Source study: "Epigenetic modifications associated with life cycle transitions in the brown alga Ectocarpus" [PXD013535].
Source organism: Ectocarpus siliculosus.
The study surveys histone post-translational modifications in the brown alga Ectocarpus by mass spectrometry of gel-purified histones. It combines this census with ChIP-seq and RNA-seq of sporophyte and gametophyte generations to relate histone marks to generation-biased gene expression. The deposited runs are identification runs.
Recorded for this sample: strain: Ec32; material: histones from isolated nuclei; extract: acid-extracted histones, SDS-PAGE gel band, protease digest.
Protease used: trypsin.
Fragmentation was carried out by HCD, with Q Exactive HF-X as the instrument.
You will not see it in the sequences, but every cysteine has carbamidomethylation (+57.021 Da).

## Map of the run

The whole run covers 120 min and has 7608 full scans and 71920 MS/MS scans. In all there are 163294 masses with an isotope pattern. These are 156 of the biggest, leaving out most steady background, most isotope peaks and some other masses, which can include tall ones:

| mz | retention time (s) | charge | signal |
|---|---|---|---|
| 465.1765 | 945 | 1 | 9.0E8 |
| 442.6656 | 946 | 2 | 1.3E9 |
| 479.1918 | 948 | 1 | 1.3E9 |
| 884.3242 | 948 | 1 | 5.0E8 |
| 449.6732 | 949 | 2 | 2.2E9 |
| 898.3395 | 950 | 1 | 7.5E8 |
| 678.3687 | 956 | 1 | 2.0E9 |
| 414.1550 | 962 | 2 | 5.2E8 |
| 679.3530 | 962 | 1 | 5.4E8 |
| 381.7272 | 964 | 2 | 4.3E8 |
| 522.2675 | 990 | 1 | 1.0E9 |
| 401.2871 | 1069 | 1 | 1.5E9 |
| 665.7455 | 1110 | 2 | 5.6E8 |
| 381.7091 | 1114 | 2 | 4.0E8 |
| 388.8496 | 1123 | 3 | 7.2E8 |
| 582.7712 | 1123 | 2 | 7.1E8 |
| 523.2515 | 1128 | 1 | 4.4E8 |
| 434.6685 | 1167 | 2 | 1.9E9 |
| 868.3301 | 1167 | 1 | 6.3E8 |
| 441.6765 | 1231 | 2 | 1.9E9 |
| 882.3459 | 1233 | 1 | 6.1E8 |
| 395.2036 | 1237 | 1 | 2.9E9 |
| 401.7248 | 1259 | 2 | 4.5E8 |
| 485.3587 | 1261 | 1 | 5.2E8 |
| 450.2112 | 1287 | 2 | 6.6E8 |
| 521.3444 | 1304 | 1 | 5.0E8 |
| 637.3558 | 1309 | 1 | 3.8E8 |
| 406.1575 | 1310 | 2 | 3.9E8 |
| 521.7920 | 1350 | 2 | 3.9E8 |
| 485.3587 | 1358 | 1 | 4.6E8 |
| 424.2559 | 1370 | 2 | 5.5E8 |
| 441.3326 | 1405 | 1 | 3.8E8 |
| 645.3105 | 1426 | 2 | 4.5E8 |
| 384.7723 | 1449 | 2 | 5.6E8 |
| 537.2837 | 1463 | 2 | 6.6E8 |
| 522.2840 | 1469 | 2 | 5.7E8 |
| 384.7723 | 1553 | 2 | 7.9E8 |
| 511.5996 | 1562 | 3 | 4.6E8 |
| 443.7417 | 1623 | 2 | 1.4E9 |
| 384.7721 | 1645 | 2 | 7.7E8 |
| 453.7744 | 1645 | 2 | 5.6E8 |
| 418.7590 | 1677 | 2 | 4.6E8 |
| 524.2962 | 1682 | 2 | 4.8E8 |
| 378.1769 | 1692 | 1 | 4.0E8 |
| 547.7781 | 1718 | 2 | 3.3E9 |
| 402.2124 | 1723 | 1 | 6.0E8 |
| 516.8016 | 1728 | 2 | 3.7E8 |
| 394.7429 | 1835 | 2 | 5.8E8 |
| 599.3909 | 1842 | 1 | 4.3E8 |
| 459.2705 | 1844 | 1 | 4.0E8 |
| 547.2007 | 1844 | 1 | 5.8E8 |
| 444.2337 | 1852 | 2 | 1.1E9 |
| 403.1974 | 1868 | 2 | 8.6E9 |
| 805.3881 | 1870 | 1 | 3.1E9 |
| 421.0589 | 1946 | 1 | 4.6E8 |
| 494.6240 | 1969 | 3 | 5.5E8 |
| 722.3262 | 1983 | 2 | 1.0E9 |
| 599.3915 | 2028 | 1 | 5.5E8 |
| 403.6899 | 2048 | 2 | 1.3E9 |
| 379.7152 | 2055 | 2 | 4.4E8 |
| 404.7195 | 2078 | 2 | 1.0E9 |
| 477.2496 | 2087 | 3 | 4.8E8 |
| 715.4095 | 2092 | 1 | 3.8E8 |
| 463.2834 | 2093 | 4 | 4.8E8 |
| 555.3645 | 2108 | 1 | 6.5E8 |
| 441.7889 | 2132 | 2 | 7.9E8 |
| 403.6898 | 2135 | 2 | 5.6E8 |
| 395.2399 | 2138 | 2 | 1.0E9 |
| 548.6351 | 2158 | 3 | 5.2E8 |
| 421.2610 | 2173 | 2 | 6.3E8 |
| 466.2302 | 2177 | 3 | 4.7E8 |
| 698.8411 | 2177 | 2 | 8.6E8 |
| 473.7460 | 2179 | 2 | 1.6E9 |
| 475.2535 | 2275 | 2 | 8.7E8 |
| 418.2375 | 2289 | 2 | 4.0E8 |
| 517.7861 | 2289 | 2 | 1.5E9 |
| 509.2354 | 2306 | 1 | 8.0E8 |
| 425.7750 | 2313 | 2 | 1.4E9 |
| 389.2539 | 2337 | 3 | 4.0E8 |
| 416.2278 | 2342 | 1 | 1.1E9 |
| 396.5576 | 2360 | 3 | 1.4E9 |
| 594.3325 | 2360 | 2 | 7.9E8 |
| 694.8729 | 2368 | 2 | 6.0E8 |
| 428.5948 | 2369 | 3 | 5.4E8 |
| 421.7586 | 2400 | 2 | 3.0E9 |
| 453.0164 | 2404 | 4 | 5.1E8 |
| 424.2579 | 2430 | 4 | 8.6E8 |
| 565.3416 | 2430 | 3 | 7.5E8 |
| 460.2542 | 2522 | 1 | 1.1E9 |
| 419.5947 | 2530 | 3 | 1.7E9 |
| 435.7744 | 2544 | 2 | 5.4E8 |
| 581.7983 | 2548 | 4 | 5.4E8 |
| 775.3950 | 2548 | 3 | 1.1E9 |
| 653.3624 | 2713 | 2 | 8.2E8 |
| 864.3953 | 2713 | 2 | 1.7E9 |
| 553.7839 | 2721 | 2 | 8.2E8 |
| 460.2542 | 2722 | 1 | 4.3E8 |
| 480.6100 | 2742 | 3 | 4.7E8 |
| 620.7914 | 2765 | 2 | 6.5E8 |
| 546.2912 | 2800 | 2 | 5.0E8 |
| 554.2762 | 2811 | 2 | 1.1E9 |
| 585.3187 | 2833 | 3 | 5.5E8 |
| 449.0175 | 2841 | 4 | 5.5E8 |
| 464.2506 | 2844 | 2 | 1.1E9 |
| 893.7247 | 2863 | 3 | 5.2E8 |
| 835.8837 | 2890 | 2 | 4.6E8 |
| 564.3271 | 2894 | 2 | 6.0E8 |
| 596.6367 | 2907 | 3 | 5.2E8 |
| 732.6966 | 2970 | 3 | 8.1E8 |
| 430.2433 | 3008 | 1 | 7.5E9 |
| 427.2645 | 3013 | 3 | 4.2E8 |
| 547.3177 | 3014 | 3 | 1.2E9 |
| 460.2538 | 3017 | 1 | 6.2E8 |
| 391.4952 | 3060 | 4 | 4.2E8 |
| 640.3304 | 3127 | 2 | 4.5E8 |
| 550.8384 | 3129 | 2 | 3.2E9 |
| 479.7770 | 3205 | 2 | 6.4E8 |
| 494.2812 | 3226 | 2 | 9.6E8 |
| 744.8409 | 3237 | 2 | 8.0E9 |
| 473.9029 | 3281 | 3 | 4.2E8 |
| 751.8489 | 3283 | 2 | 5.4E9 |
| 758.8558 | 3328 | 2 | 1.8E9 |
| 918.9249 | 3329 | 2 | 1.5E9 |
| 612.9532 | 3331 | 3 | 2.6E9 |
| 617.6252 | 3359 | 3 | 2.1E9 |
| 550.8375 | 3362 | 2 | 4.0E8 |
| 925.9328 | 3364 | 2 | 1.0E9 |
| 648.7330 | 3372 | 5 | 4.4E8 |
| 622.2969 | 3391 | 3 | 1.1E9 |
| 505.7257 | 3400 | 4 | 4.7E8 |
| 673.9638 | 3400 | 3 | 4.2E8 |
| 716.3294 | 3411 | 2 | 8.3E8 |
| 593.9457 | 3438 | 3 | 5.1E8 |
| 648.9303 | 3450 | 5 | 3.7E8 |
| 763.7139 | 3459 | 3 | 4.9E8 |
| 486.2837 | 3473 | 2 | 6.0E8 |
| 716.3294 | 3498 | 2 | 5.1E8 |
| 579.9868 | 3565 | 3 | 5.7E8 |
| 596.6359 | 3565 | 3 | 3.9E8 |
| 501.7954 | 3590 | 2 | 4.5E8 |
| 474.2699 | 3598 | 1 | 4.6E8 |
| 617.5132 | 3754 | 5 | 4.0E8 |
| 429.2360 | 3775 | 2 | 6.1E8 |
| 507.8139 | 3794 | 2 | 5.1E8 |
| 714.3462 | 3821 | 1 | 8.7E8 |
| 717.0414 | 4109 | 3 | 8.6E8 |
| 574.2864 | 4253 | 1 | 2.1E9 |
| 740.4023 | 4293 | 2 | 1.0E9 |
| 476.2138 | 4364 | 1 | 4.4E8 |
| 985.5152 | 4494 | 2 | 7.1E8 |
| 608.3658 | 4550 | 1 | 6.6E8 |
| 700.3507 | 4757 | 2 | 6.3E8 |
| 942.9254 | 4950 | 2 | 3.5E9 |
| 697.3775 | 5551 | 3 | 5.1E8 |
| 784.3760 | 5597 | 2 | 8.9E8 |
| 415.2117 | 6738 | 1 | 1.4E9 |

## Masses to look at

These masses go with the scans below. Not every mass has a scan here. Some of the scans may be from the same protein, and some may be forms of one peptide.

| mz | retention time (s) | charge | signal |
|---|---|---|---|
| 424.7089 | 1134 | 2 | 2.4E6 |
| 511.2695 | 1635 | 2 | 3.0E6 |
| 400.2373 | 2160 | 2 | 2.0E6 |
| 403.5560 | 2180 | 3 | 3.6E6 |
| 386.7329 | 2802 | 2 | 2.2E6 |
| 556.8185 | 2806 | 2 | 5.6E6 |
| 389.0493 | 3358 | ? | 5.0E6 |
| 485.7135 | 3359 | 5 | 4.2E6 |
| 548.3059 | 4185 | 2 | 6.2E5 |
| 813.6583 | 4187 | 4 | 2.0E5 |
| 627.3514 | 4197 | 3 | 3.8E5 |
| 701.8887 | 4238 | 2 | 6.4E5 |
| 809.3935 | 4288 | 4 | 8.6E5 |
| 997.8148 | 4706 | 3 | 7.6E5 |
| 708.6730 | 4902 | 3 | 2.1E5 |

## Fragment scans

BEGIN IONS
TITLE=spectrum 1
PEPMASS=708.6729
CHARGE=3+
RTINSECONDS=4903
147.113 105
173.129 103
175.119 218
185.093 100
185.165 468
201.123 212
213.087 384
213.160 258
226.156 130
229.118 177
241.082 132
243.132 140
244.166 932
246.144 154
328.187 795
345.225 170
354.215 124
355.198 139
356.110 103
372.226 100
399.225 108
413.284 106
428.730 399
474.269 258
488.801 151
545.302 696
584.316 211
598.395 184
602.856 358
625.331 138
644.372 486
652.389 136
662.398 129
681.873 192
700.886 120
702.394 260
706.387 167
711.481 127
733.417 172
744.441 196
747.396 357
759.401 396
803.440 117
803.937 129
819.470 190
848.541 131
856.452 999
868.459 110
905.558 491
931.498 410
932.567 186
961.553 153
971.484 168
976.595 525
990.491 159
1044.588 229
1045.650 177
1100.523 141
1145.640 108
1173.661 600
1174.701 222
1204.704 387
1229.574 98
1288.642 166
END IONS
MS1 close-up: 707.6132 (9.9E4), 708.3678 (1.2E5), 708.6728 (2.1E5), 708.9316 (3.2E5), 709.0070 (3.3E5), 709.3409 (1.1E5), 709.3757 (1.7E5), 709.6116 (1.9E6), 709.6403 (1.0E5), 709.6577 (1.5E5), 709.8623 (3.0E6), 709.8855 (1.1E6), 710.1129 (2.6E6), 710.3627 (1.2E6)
Assignments: nothing assigned
Shortlist: unassigned

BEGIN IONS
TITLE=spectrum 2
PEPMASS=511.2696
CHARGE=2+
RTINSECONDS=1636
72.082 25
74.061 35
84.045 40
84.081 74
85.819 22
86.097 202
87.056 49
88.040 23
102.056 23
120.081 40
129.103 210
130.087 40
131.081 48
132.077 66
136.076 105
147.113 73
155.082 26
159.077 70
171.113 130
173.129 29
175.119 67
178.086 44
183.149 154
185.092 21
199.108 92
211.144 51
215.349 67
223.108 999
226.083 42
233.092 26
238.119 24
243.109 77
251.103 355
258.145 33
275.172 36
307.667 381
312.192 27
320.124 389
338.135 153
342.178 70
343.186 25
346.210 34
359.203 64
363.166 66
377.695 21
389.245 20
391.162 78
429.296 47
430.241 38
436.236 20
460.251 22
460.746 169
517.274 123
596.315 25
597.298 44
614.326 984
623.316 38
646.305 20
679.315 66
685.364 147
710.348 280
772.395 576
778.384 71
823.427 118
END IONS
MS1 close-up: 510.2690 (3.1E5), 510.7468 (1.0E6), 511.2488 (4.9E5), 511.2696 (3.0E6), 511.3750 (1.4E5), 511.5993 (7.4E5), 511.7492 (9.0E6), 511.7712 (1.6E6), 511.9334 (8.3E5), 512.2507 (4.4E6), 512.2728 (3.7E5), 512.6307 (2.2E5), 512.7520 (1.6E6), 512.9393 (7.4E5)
Assignments:
147.113,y1 +K
275.172,y2 +Q
346.210,y3 +A
460.251,y4 +N
623.316,y5 +Y
710.348,y6 +S
823.427,y7 +I
460.746,y8++ +P
199.108,b2 +TP
312.192,b3 +I
129.103,y1-H2O
130.087,y1-NH3
258.145,y2-NH3
74.061,a1
171.113,a2
84.045,Q-NH3 immonium
84.081,K-NH3 immonium
86.097,L/I immonium
87.056,N immonium
136.076,Y immonium
Shortlist:
1. TPISYNAQK 0.99
From: 2Fe-2S ferredoxin-type domain-containing protein (Esi_0388_0013, D8LM70)

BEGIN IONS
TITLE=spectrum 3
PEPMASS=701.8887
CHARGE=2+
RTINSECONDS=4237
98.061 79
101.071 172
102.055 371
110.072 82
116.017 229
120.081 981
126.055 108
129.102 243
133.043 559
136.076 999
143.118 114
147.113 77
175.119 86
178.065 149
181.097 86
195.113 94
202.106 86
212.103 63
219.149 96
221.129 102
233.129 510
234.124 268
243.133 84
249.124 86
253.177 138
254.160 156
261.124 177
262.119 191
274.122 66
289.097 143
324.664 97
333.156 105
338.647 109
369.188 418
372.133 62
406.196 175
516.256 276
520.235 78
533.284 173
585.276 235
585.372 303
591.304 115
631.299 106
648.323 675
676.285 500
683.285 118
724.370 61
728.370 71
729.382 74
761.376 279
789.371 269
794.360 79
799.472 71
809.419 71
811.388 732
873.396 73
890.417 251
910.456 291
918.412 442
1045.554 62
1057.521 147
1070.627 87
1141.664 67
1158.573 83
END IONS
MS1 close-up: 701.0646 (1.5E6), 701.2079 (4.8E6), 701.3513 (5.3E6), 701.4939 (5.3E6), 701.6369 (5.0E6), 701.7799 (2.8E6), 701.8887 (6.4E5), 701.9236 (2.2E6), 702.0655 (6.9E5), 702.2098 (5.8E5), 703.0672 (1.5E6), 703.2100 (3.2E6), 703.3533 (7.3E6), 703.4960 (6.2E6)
Assignments:
175.119,y1 +R
585.372,y5
799.472,y7 +VD
1070.627,y10 +GTL
1141.664,y11 +A
262.119,b2 +NF
333.156,b3 +A
234.124,a2
120.081,F immonium
Shortlist:
1. NFAGTLVDPITVR 0.90
From: 2Fe-2S ferredoxin-type domain-containing protein (Esi_0388_0013, D8LM70)

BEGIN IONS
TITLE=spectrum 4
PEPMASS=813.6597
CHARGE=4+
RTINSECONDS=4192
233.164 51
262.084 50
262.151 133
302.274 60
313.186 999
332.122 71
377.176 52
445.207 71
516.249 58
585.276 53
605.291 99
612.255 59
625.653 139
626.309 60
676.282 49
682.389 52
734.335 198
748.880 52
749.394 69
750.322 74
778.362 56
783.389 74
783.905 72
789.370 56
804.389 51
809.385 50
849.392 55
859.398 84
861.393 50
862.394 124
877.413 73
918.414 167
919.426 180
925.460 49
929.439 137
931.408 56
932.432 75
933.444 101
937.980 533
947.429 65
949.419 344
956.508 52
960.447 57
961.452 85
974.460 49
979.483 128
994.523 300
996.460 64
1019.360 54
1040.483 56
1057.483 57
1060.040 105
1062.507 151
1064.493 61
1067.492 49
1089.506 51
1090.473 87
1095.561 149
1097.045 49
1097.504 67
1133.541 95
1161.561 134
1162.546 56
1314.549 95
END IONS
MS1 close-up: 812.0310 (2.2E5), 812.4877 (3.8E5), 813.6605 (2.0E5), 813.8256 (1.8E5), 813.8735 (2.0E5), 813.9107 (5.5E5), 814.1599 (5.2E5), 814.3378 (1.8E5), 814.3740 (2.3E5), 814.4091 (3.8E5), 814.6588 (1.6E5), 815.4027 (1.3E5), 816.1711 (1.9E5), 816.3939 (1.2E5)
Assignments:
262.151,y2 +SR
377.176,y3 +D
605.291,y5 +EV
734.335,y6 +E
862.394,y7 +Q
949.419,y8 +S
1062.507,y9 +L
1133.541,y10 +A
937.980,b17++
625.653,b17+++
994.523,b18++ +I
1060.040,b19++ +M
1095.561,b20++ +A
931.408,y8-H2O
Shortlist:
1. VNHYLDLAHRPIASTADIMALSQEEVDSR 0.90
From: 2Fe-2S ferredoxin-type domain-containing protein (Esi_0388_0013, D8LM70)

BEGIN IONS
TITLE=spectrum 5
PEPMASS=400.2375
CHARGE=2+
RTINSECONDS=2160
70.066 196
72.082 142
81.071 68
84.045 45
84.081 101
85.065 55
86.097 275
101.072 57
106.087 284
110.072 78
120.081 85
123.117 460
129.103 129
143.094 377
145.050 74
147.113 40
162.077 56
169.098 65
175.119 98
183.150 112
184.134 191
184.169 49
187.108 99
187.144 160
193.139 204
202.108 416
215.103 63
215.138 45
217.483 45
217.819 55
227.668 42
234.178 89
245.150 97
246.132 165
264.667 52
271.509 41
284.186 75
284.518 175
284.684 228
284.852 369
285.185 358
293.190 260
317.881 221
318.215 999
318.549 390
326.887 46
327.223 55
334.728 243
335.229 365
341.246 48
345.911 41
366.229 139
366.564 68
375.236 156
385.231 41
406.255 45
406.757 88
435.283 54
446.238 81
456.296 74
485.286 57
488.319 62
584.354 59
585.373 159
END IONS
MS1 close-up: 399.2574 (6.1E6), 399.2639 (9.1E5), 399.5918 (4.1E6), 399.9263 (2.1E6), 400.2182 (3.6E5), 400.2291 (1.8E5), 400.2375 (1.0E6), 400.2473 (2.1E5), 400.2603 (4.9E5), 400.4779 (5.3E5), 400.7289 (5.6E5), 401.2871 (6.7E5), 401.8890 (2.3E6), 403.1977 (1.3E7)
Assignments:
175.119,y1 +R
375.236,y3 +TV
488.319,y4 +I
585.373,y5 +P
293.190,y5++
215.103,b2 +VD
284.186,y5-H2O++
187.108,a2
70.066,P immonium
72.082,V immonium
86.097,L/I immonium
Shortlist:
1. VDPITVR 0.20
2. VDPTVLR 0.10
From: 2Fe-2S ferredoxin-type domain-containing protein (Esi_0388_0013, D8LM70), if the peptide is right

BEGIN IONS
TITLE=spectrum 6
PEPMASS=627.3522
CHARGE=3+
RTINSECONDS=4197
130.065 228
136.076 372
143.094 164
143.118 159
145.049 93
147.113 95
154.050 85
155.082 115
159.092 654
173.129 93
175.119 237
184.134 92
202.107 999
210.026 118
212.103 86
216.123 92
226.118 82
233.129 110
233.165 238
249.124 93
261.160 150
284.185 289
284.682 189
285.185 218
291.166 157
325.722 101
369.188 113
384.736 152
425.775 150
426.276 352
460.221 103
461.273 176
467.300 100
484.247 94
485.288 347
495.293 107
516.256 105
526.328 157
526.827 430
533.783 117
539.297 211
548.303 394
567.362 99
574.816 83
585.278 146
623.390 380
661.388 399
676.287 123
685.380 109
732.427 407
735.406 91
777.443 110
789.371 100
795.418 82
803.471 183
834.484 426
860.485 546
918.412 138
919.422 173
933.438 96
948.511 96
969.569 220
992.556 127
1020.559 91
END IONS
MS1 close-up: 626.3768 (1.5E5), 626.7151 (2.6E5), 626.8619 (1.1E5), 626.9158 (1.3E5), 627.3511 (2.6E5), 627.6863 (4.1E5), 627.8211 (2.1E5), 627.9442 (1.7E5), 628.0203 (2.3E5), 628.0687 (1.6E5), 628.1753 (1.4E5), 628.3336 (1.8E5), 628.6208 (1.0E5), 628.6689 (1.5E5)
Assignments:
147.113,y1 +K
291.166,y3 +GS
461.273,y5 +GL
548.303,y6 +S
661.388,y7 +L
732.427,y8 +A
860.485,y10 +GA
623.390,b7
834.484,b10 +PGG
1020.559,b11 +W
539.297,b12++ +G
574.816,b13++ +A
212.103,int(PGG)
226.118,int(PGA)
495.293,int(PGAVGL)
159.092,W immonium
Shortlist:
1. KPGAVGLPGGWGAALSGLGSK 0.99
From: Coenzyme Q-binding protein COQ10 START domain-containing protein (Esi_0078_0002, D8LT21)

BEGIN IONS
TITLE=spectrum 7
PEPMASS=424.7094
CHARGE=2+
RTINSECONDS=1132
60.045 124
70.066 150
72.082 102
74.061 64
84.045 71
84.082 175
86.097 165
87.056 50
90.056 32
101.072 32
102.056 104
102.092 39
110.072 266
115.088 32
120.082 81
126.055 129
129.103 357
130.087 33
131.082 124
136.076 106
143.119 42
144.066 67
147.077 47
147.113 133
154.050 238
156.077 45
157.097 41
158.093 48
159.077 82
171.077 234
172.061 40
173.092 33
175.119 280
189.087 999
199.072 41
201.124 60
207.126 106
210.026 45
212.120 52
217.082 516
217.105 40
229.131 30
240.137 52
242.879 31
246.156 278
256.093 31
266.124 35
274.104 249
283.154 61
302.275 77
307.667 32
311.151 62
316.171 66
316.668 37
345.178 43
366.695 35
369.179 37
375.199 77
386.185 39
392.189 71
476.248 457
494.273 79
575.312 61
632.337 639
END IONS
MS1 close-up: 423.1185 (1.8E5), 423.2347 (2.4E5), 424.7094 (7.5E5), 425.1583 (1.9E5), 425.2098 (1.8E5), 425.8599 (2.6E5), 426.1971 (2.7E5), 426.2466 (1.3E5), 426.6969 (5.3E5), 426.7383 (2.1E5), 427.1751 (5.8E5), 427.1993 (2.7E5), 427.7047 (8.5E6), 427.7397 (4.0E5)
Assignments:
175.119,y1 +R
246.156,y2 +A
375.199,y3 +E
476.248,y4 +T
575.312,y5 +V
632.337,y6 +G
217.082,b2 +SE
274.104,b3 +G
158.093,y1-NH3
229.131,y2-NH3
307.667,y6-H2O++
199.072,b2-H2O
256.093,b3-H2O
60.045,a1
189.087,a2
129.103,int(GV-CO)
157.097,int(GV)
201.124,int(VT)
72.082,V immonium
74.061,T immonium
84.045,E-H2O immonium
102.056,E immonium
Shortlist:
1. SEGVTEAR 0.95
From: 2Fe-2S ferredoxin-type domain-containing protein (Esi_0388_0013, D8LM70)

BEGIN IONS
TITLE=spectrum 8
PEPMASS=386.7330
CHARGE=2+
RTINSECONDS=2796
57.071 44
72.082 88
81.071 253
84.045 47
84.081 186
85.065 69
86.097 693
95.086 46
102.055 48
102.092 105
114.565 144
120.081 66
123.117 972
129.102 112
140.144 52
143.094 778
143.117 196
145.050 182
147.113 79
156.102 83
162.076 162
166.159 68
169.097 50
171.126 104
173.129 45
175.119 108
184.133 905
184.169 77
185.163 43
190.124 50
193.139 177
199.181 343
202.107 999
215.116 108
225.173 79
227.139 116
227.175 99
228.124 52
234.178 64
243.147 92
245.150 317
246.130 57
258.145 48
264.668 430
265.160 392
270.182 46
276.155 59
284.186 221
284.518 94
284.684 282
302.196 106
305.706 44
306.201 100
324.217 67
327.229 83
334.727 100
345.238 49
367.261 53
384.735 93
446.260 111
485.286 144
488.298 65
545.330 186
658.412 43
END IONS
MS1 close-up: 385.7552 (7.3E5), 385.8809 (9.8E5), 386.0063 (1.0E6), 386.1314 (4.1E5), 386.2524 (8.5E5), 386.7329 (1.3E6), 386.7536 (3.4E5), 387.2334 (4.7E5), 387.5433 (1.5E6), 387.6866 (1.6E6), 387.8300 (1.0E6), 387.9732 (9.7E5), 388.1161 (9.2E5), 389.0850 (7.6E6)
Assignments: nothing assigned
Shortlist: none found

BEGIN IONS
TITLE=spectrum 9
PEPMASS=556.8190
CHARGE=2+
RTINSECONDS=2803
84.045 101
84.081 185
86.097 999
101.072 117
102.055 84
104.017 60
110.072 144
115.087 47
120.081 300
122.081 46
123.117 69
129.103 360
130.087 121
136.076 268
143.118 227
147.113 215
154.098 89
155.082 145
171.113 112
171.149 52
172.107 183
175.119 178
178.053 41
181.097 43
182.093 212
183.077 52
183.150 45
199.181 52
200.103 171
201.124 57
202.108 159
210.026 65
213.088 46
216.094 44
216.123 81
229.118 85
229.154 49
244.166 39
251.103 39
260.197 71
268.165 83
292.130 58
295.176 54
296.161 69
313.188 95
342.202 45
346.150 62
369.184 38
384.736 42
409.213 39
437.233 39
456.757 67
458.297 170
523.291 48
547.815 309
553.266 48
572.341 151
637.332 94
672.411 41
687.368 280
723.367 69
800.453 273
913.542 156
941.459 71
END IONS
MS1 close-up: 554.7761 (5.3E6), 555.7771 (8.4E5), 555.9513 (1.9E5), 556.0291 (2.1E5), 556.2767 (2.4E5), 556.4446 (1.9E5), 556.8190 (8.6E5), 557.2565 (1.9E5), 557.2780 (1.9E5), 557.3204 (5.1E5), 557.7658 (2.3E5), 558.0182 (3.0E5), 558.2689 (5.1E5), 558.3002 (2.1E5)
Assignments:
147.113,y1 +K
260.197,y2 +L
458.297,y4 +PT
572.341,y5 +N
687.368,y6 +D
800.453,y7 +L
913.542,y8 +I
200.103,b2 +QA
313.188,b3 +I
129.103,y1-H2O
130.087,y1-NH3
182.093,b2-H2O
183.077,b2-NH3
295.176,b3-H2O
296.161,b3-NH3
523.291,b5-H2O
637.332,b6-H2O
101.072,a1
172.107,a2
547.815,parent-H2O++
201.124,int(LD-CO)
229.118,int(LD)
342.202,int(ILD)
84.045,Q-NH3 immonium
84.081,K-NH3 immonium
86.097,L/I immonium
Shortlist:
1. QAILDNPTLK 0.99
From: Ubiquitin-like domain-containing protein (Esi_0129_0013, D8LE10)

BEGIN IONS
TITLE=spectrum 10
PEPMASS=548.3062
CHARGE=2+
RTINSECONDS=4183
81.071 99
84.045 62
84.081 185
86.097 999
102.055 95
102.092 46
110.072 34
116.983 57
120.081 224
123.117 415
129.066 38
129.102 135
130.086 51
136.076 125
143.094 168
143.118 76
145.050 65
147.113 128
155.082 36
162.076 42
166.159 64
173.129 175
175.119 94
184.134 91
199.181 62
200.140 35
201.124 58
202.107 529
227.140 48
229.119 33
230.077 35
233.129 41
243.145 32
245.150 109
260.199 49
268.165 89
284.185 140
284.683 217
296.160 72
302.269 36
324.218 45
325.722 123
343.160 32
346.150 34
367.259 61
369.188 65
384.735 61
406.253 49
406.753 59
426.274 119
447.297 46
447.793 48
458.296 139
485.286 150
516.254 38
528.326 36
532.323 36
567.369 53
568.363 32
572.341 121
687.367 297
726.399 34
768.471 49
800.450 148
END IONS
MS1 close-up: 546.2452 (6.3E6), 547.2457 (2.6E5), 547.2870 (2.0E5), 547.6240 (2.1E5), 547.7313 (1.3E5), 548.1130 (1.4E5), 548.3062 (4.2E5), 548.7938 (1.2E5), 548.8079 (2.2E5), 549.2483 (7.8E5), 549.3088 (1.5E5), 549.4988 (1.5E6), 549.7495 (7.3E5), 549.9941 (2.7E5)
Compared with scan 9, the neutral mass is about 17.03 Da lighter. Shared peaks include that scan's y1, y2, y4, y5, y6 and y7. Moved by the same mass: that scan's b3 to 296.160.
Assignments:
147.113,y1 +K
260.199,y2 +L
458.296,y4 +PT
572.341,y5 +N
687.367,y6 +D
800.450,y7 +L
296.160,b3 +(-17.03)-QAI
129.102,y1-H2O
130.086,y1-NH3
84.045,a1
155.082,a2
268.165,a3
343.160,int(LDN)
84.081,K-NH3 immonium
86.097,L/I immonium
Shortlist:
1. (-17.03)-QAILDNPTLK 0.99
From: Ubiquitin-like domain-containing protein (Esi_0129_0013, D8LE10)

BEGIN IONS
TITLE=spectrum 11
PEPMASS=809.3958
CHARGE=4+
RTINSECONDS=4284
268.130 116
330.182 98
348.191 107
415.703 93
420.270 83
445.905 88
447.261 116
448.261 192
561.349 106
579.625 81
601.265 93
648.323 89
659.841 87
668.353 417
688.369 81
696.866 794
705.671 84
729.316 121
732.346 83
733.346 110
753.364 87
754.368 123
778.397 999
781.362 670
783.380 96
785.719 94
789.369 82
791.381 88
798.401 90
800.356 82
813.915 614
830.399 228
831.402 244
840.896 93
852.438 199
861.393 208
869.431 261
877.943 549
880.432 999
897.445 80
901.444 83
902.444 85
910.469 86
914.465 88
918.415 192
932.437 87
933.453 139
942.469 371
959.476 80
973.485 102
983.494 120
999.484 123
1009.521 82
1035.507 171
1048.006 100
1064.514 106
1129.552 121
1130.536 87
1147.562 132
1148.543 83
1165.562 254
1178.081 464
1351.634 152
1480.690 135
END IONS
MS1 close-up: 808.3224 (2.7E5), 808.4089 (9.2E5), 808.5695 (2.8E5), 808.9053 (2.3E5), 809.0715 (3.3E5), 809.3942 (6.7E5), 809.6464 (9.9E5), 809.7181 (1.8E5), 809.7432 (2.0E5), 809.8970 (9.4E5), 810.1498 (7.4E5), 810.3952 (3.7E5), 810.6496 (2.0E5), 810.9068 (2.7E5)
Assignments:
688.369,y5
914.465,y7 +PE
668.353,y11++
445.905,y11+++
696.866,y12++ +G
778.397,y13++ +Y
813.915,y14++ +A
877.943,y15++ +Q
942.469,y16++ +E
1035.507,y17++ +W
1129.552,y19++ +ST
753.364,y19+++
1178.081,y20++ +P
785.719,y20+++
781.362,b6
880.432,b7 +V
1064.514,b9 +PS
1165.562,b10 +T
1351.634,b11 +W
1480.690,b12 +E
897.445,y7-NH3
659.841,y11-NH3++
869.431,y15-NH3++
933.453,y16-H2O++
959.476,b8-H2O
1147.562,b10-H2O
1148.543,b10-NH3
852.438,a7
601.265,int(PSTWE)
729.316,int(PSTWEQ)
Shortlist:
1. SRFFNEVPSTWEQAYGPPNLPEVERER 0.99
From: 2Fe-2S ferredoxin-type domain-containing protein (Esi_0388_0013, D8LM70)

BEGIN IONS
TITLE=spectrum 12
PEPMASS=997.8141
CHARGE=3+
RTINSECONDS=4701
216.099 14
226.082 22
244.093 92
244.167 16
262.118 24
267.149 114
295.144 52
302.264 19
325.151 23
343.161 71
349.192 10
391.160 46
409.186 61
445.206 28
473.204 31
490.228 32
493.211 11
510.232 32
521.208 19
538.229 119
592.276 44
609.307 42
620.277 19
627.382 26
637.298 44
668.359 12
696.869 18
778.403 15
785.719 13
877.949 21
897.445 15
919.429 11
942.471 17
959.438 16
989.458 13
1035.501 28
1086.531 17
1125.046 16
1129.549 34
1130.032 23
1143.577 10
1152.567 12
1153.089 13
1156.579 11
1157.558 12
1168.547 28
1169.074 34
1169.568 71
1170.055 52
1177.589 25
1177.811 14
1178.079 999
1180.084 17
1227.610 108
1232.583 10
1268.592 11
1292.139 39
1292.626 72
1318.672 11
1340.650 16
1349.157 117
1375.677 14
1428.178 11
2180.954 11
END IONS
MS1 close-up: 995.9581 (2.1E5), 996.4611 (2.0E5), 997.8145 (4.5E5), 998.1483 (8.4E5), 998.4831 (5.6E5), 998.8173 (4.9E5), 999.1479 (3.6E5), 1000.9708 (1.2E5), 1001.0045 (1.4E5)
Relative to scan 11, the neutral mass is about 243.13 Da lighter. The peaks in common include scan 11's y11++, y12++, y13++, y15++, y16++, y17++, y19++ and y20++. Moved by the same mass: that scan's b6 to 538.229 (b4 here), b7 to 637.298 (b5 here).
Assignments:
668.359,y11++
696.869,y12++ +G
778.403,y13++ +Y
877.949,y15++ +QA
942.471,y16++ +E
1035.501,y17++ +W
1129.549,y19++ +ST
1178.079,y20++ +P
1227.610,y21++ +V
1292.139,y22++ +E
1349.157,y23++ +N
295.144,b2 +FF
409.186,b3 +N
538.229,b4 +E
637.298,b5 +V
897.445,y7-NH3
1318.672,y11-NH3
1169.074,y20-H2O++
1169.568,y20-NH3++
1340.650,y23-NH3++
521.208,b4-NH3
620.277,b5-NH3
267.149,a2
609.307,a5
216.099,int(NE-CO)
226.082,int(NE-H2O)
244.093,int(NE)
262.118,int(FN)
325.151,int(NEV-H2O)
343.161,int(NEV)
391.160,int(FNE)
Shortlist:
1. FFNEVPSTWEQAYGPPNLPEVERER 0.90
From: 2Fe-2S ferredoxin-type domain-containing protein (Esi_0388_0013, D8LM70)

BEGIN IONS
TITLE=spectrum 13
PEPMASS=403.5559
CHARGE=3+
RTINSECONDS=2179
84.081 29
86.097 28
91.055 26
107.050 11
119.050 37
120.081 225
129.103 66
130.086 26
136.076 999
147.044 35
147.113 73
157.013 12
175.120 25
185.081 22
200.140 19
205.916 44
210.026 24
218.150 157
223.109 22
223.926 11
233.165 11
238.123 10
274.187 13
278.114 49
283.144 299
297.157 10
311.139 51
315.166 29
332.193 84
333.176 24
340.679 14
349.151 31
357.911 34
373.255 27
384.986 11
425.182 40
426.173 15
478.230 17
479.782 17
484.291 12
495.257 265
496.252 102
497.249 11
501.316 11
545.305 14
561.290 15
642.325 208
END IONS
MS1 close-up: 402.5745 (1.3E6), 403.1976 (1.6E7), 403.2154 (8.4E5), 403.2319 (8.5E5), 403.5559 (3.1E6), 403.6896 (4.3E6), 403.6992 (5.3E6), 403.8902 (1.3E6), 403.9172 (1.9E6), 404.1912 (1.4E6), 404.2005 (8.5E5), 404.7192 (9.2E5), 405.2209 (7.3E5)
Assignments:
175.120,y1 +R
274.187,y2 +V
373.255,y3 +V
501.316,y4 +Q
479.782,y8++
484.291,y4-NH3
223.109,a2
120.081,F immonium
136.076,Y immonium
Shortlist:
1. SYRPGFQVVR 0.75
From: 2Fe-2S ferredoxin-type domain-containing protein (Esi_0388_0013, D8LM70), if the peptide is right

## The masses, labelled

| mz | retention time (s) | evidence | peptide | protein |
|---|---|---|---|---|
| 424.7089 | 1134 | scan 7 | SEGVTEAR | 2Fe-2S ferredoxin-type domain-containing protein (D8LM70) |
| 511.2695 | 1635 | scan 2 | TPISYNAQK | 2Fe-2S ferredoxin-type domain-containing protein (D8LM70) |
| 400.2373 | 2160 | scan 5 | VDPITVR (only a guess) | 2Fe-2S ferredoxin-type domain-containing protein (D8LM70), if the peptide is right |
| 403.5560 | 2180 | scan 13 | SYRPGFQVVR (uncertain) | 2Fe-2S ferredoxin-type domain-containing protein (D8LM70), if the peptide is right |
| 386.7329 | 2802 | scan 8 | unknown | - |
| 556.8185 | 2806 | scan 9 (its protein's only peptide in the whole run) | QAILDNPTLK | Ubiquitin-like domain-containing protein (D8LE10) (rests on one peptide) |
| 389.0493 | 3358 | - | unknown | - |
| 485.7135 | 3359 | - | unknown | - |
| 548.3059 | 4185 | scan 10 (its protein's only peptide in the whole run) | (-17.03)-QAILDNPTLK | Ubiquitin-like domain-containing protein (D8LE10) (rests on one peptide) |
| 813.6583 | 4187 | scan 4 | VNHYLDLAHRPIASTADIMALSQEEVDSR | 2Fe-2S ferredoxin-type domain-containing protein (D8LM70) |
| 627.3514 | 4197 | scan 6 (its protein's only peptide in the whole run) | KPGAVGLPGGWGAALSGLGSK | Coenzyme Q-binding protein COQ10 START domain-containing protein (D8LT21) (rests on one peptide) |
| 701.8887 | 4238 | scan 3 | NFAGTLVDPITVR | 2Fe-2S ferredoxin-type domain-containing protein (D8LM70) |
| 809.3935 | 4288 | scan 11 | SRFFNEVPSTWEQAYGPPNLPEVERER | 2Fe-2S ferredoxin-type domain-containing protein (D8LM70) |
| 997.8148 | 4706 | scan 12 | FFNEVPSTWEQAYGPPNLPEVERER | 2Fe-2S ferredoxin-type domain-containing protein (D8LM70) |
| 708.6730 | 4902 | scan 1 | unknown | - |

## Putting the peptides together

- Scans 2, 3, 4, 7, 11 and 12: 6 peptides of 2Fe-2S ferredoxin-type domain-containing protein (Esi_0388_0013, D8LM70). These scans cover residues 178-199, 250-305 and 313-320 of its 451 residues. Scans 5 and 13 may belong here too.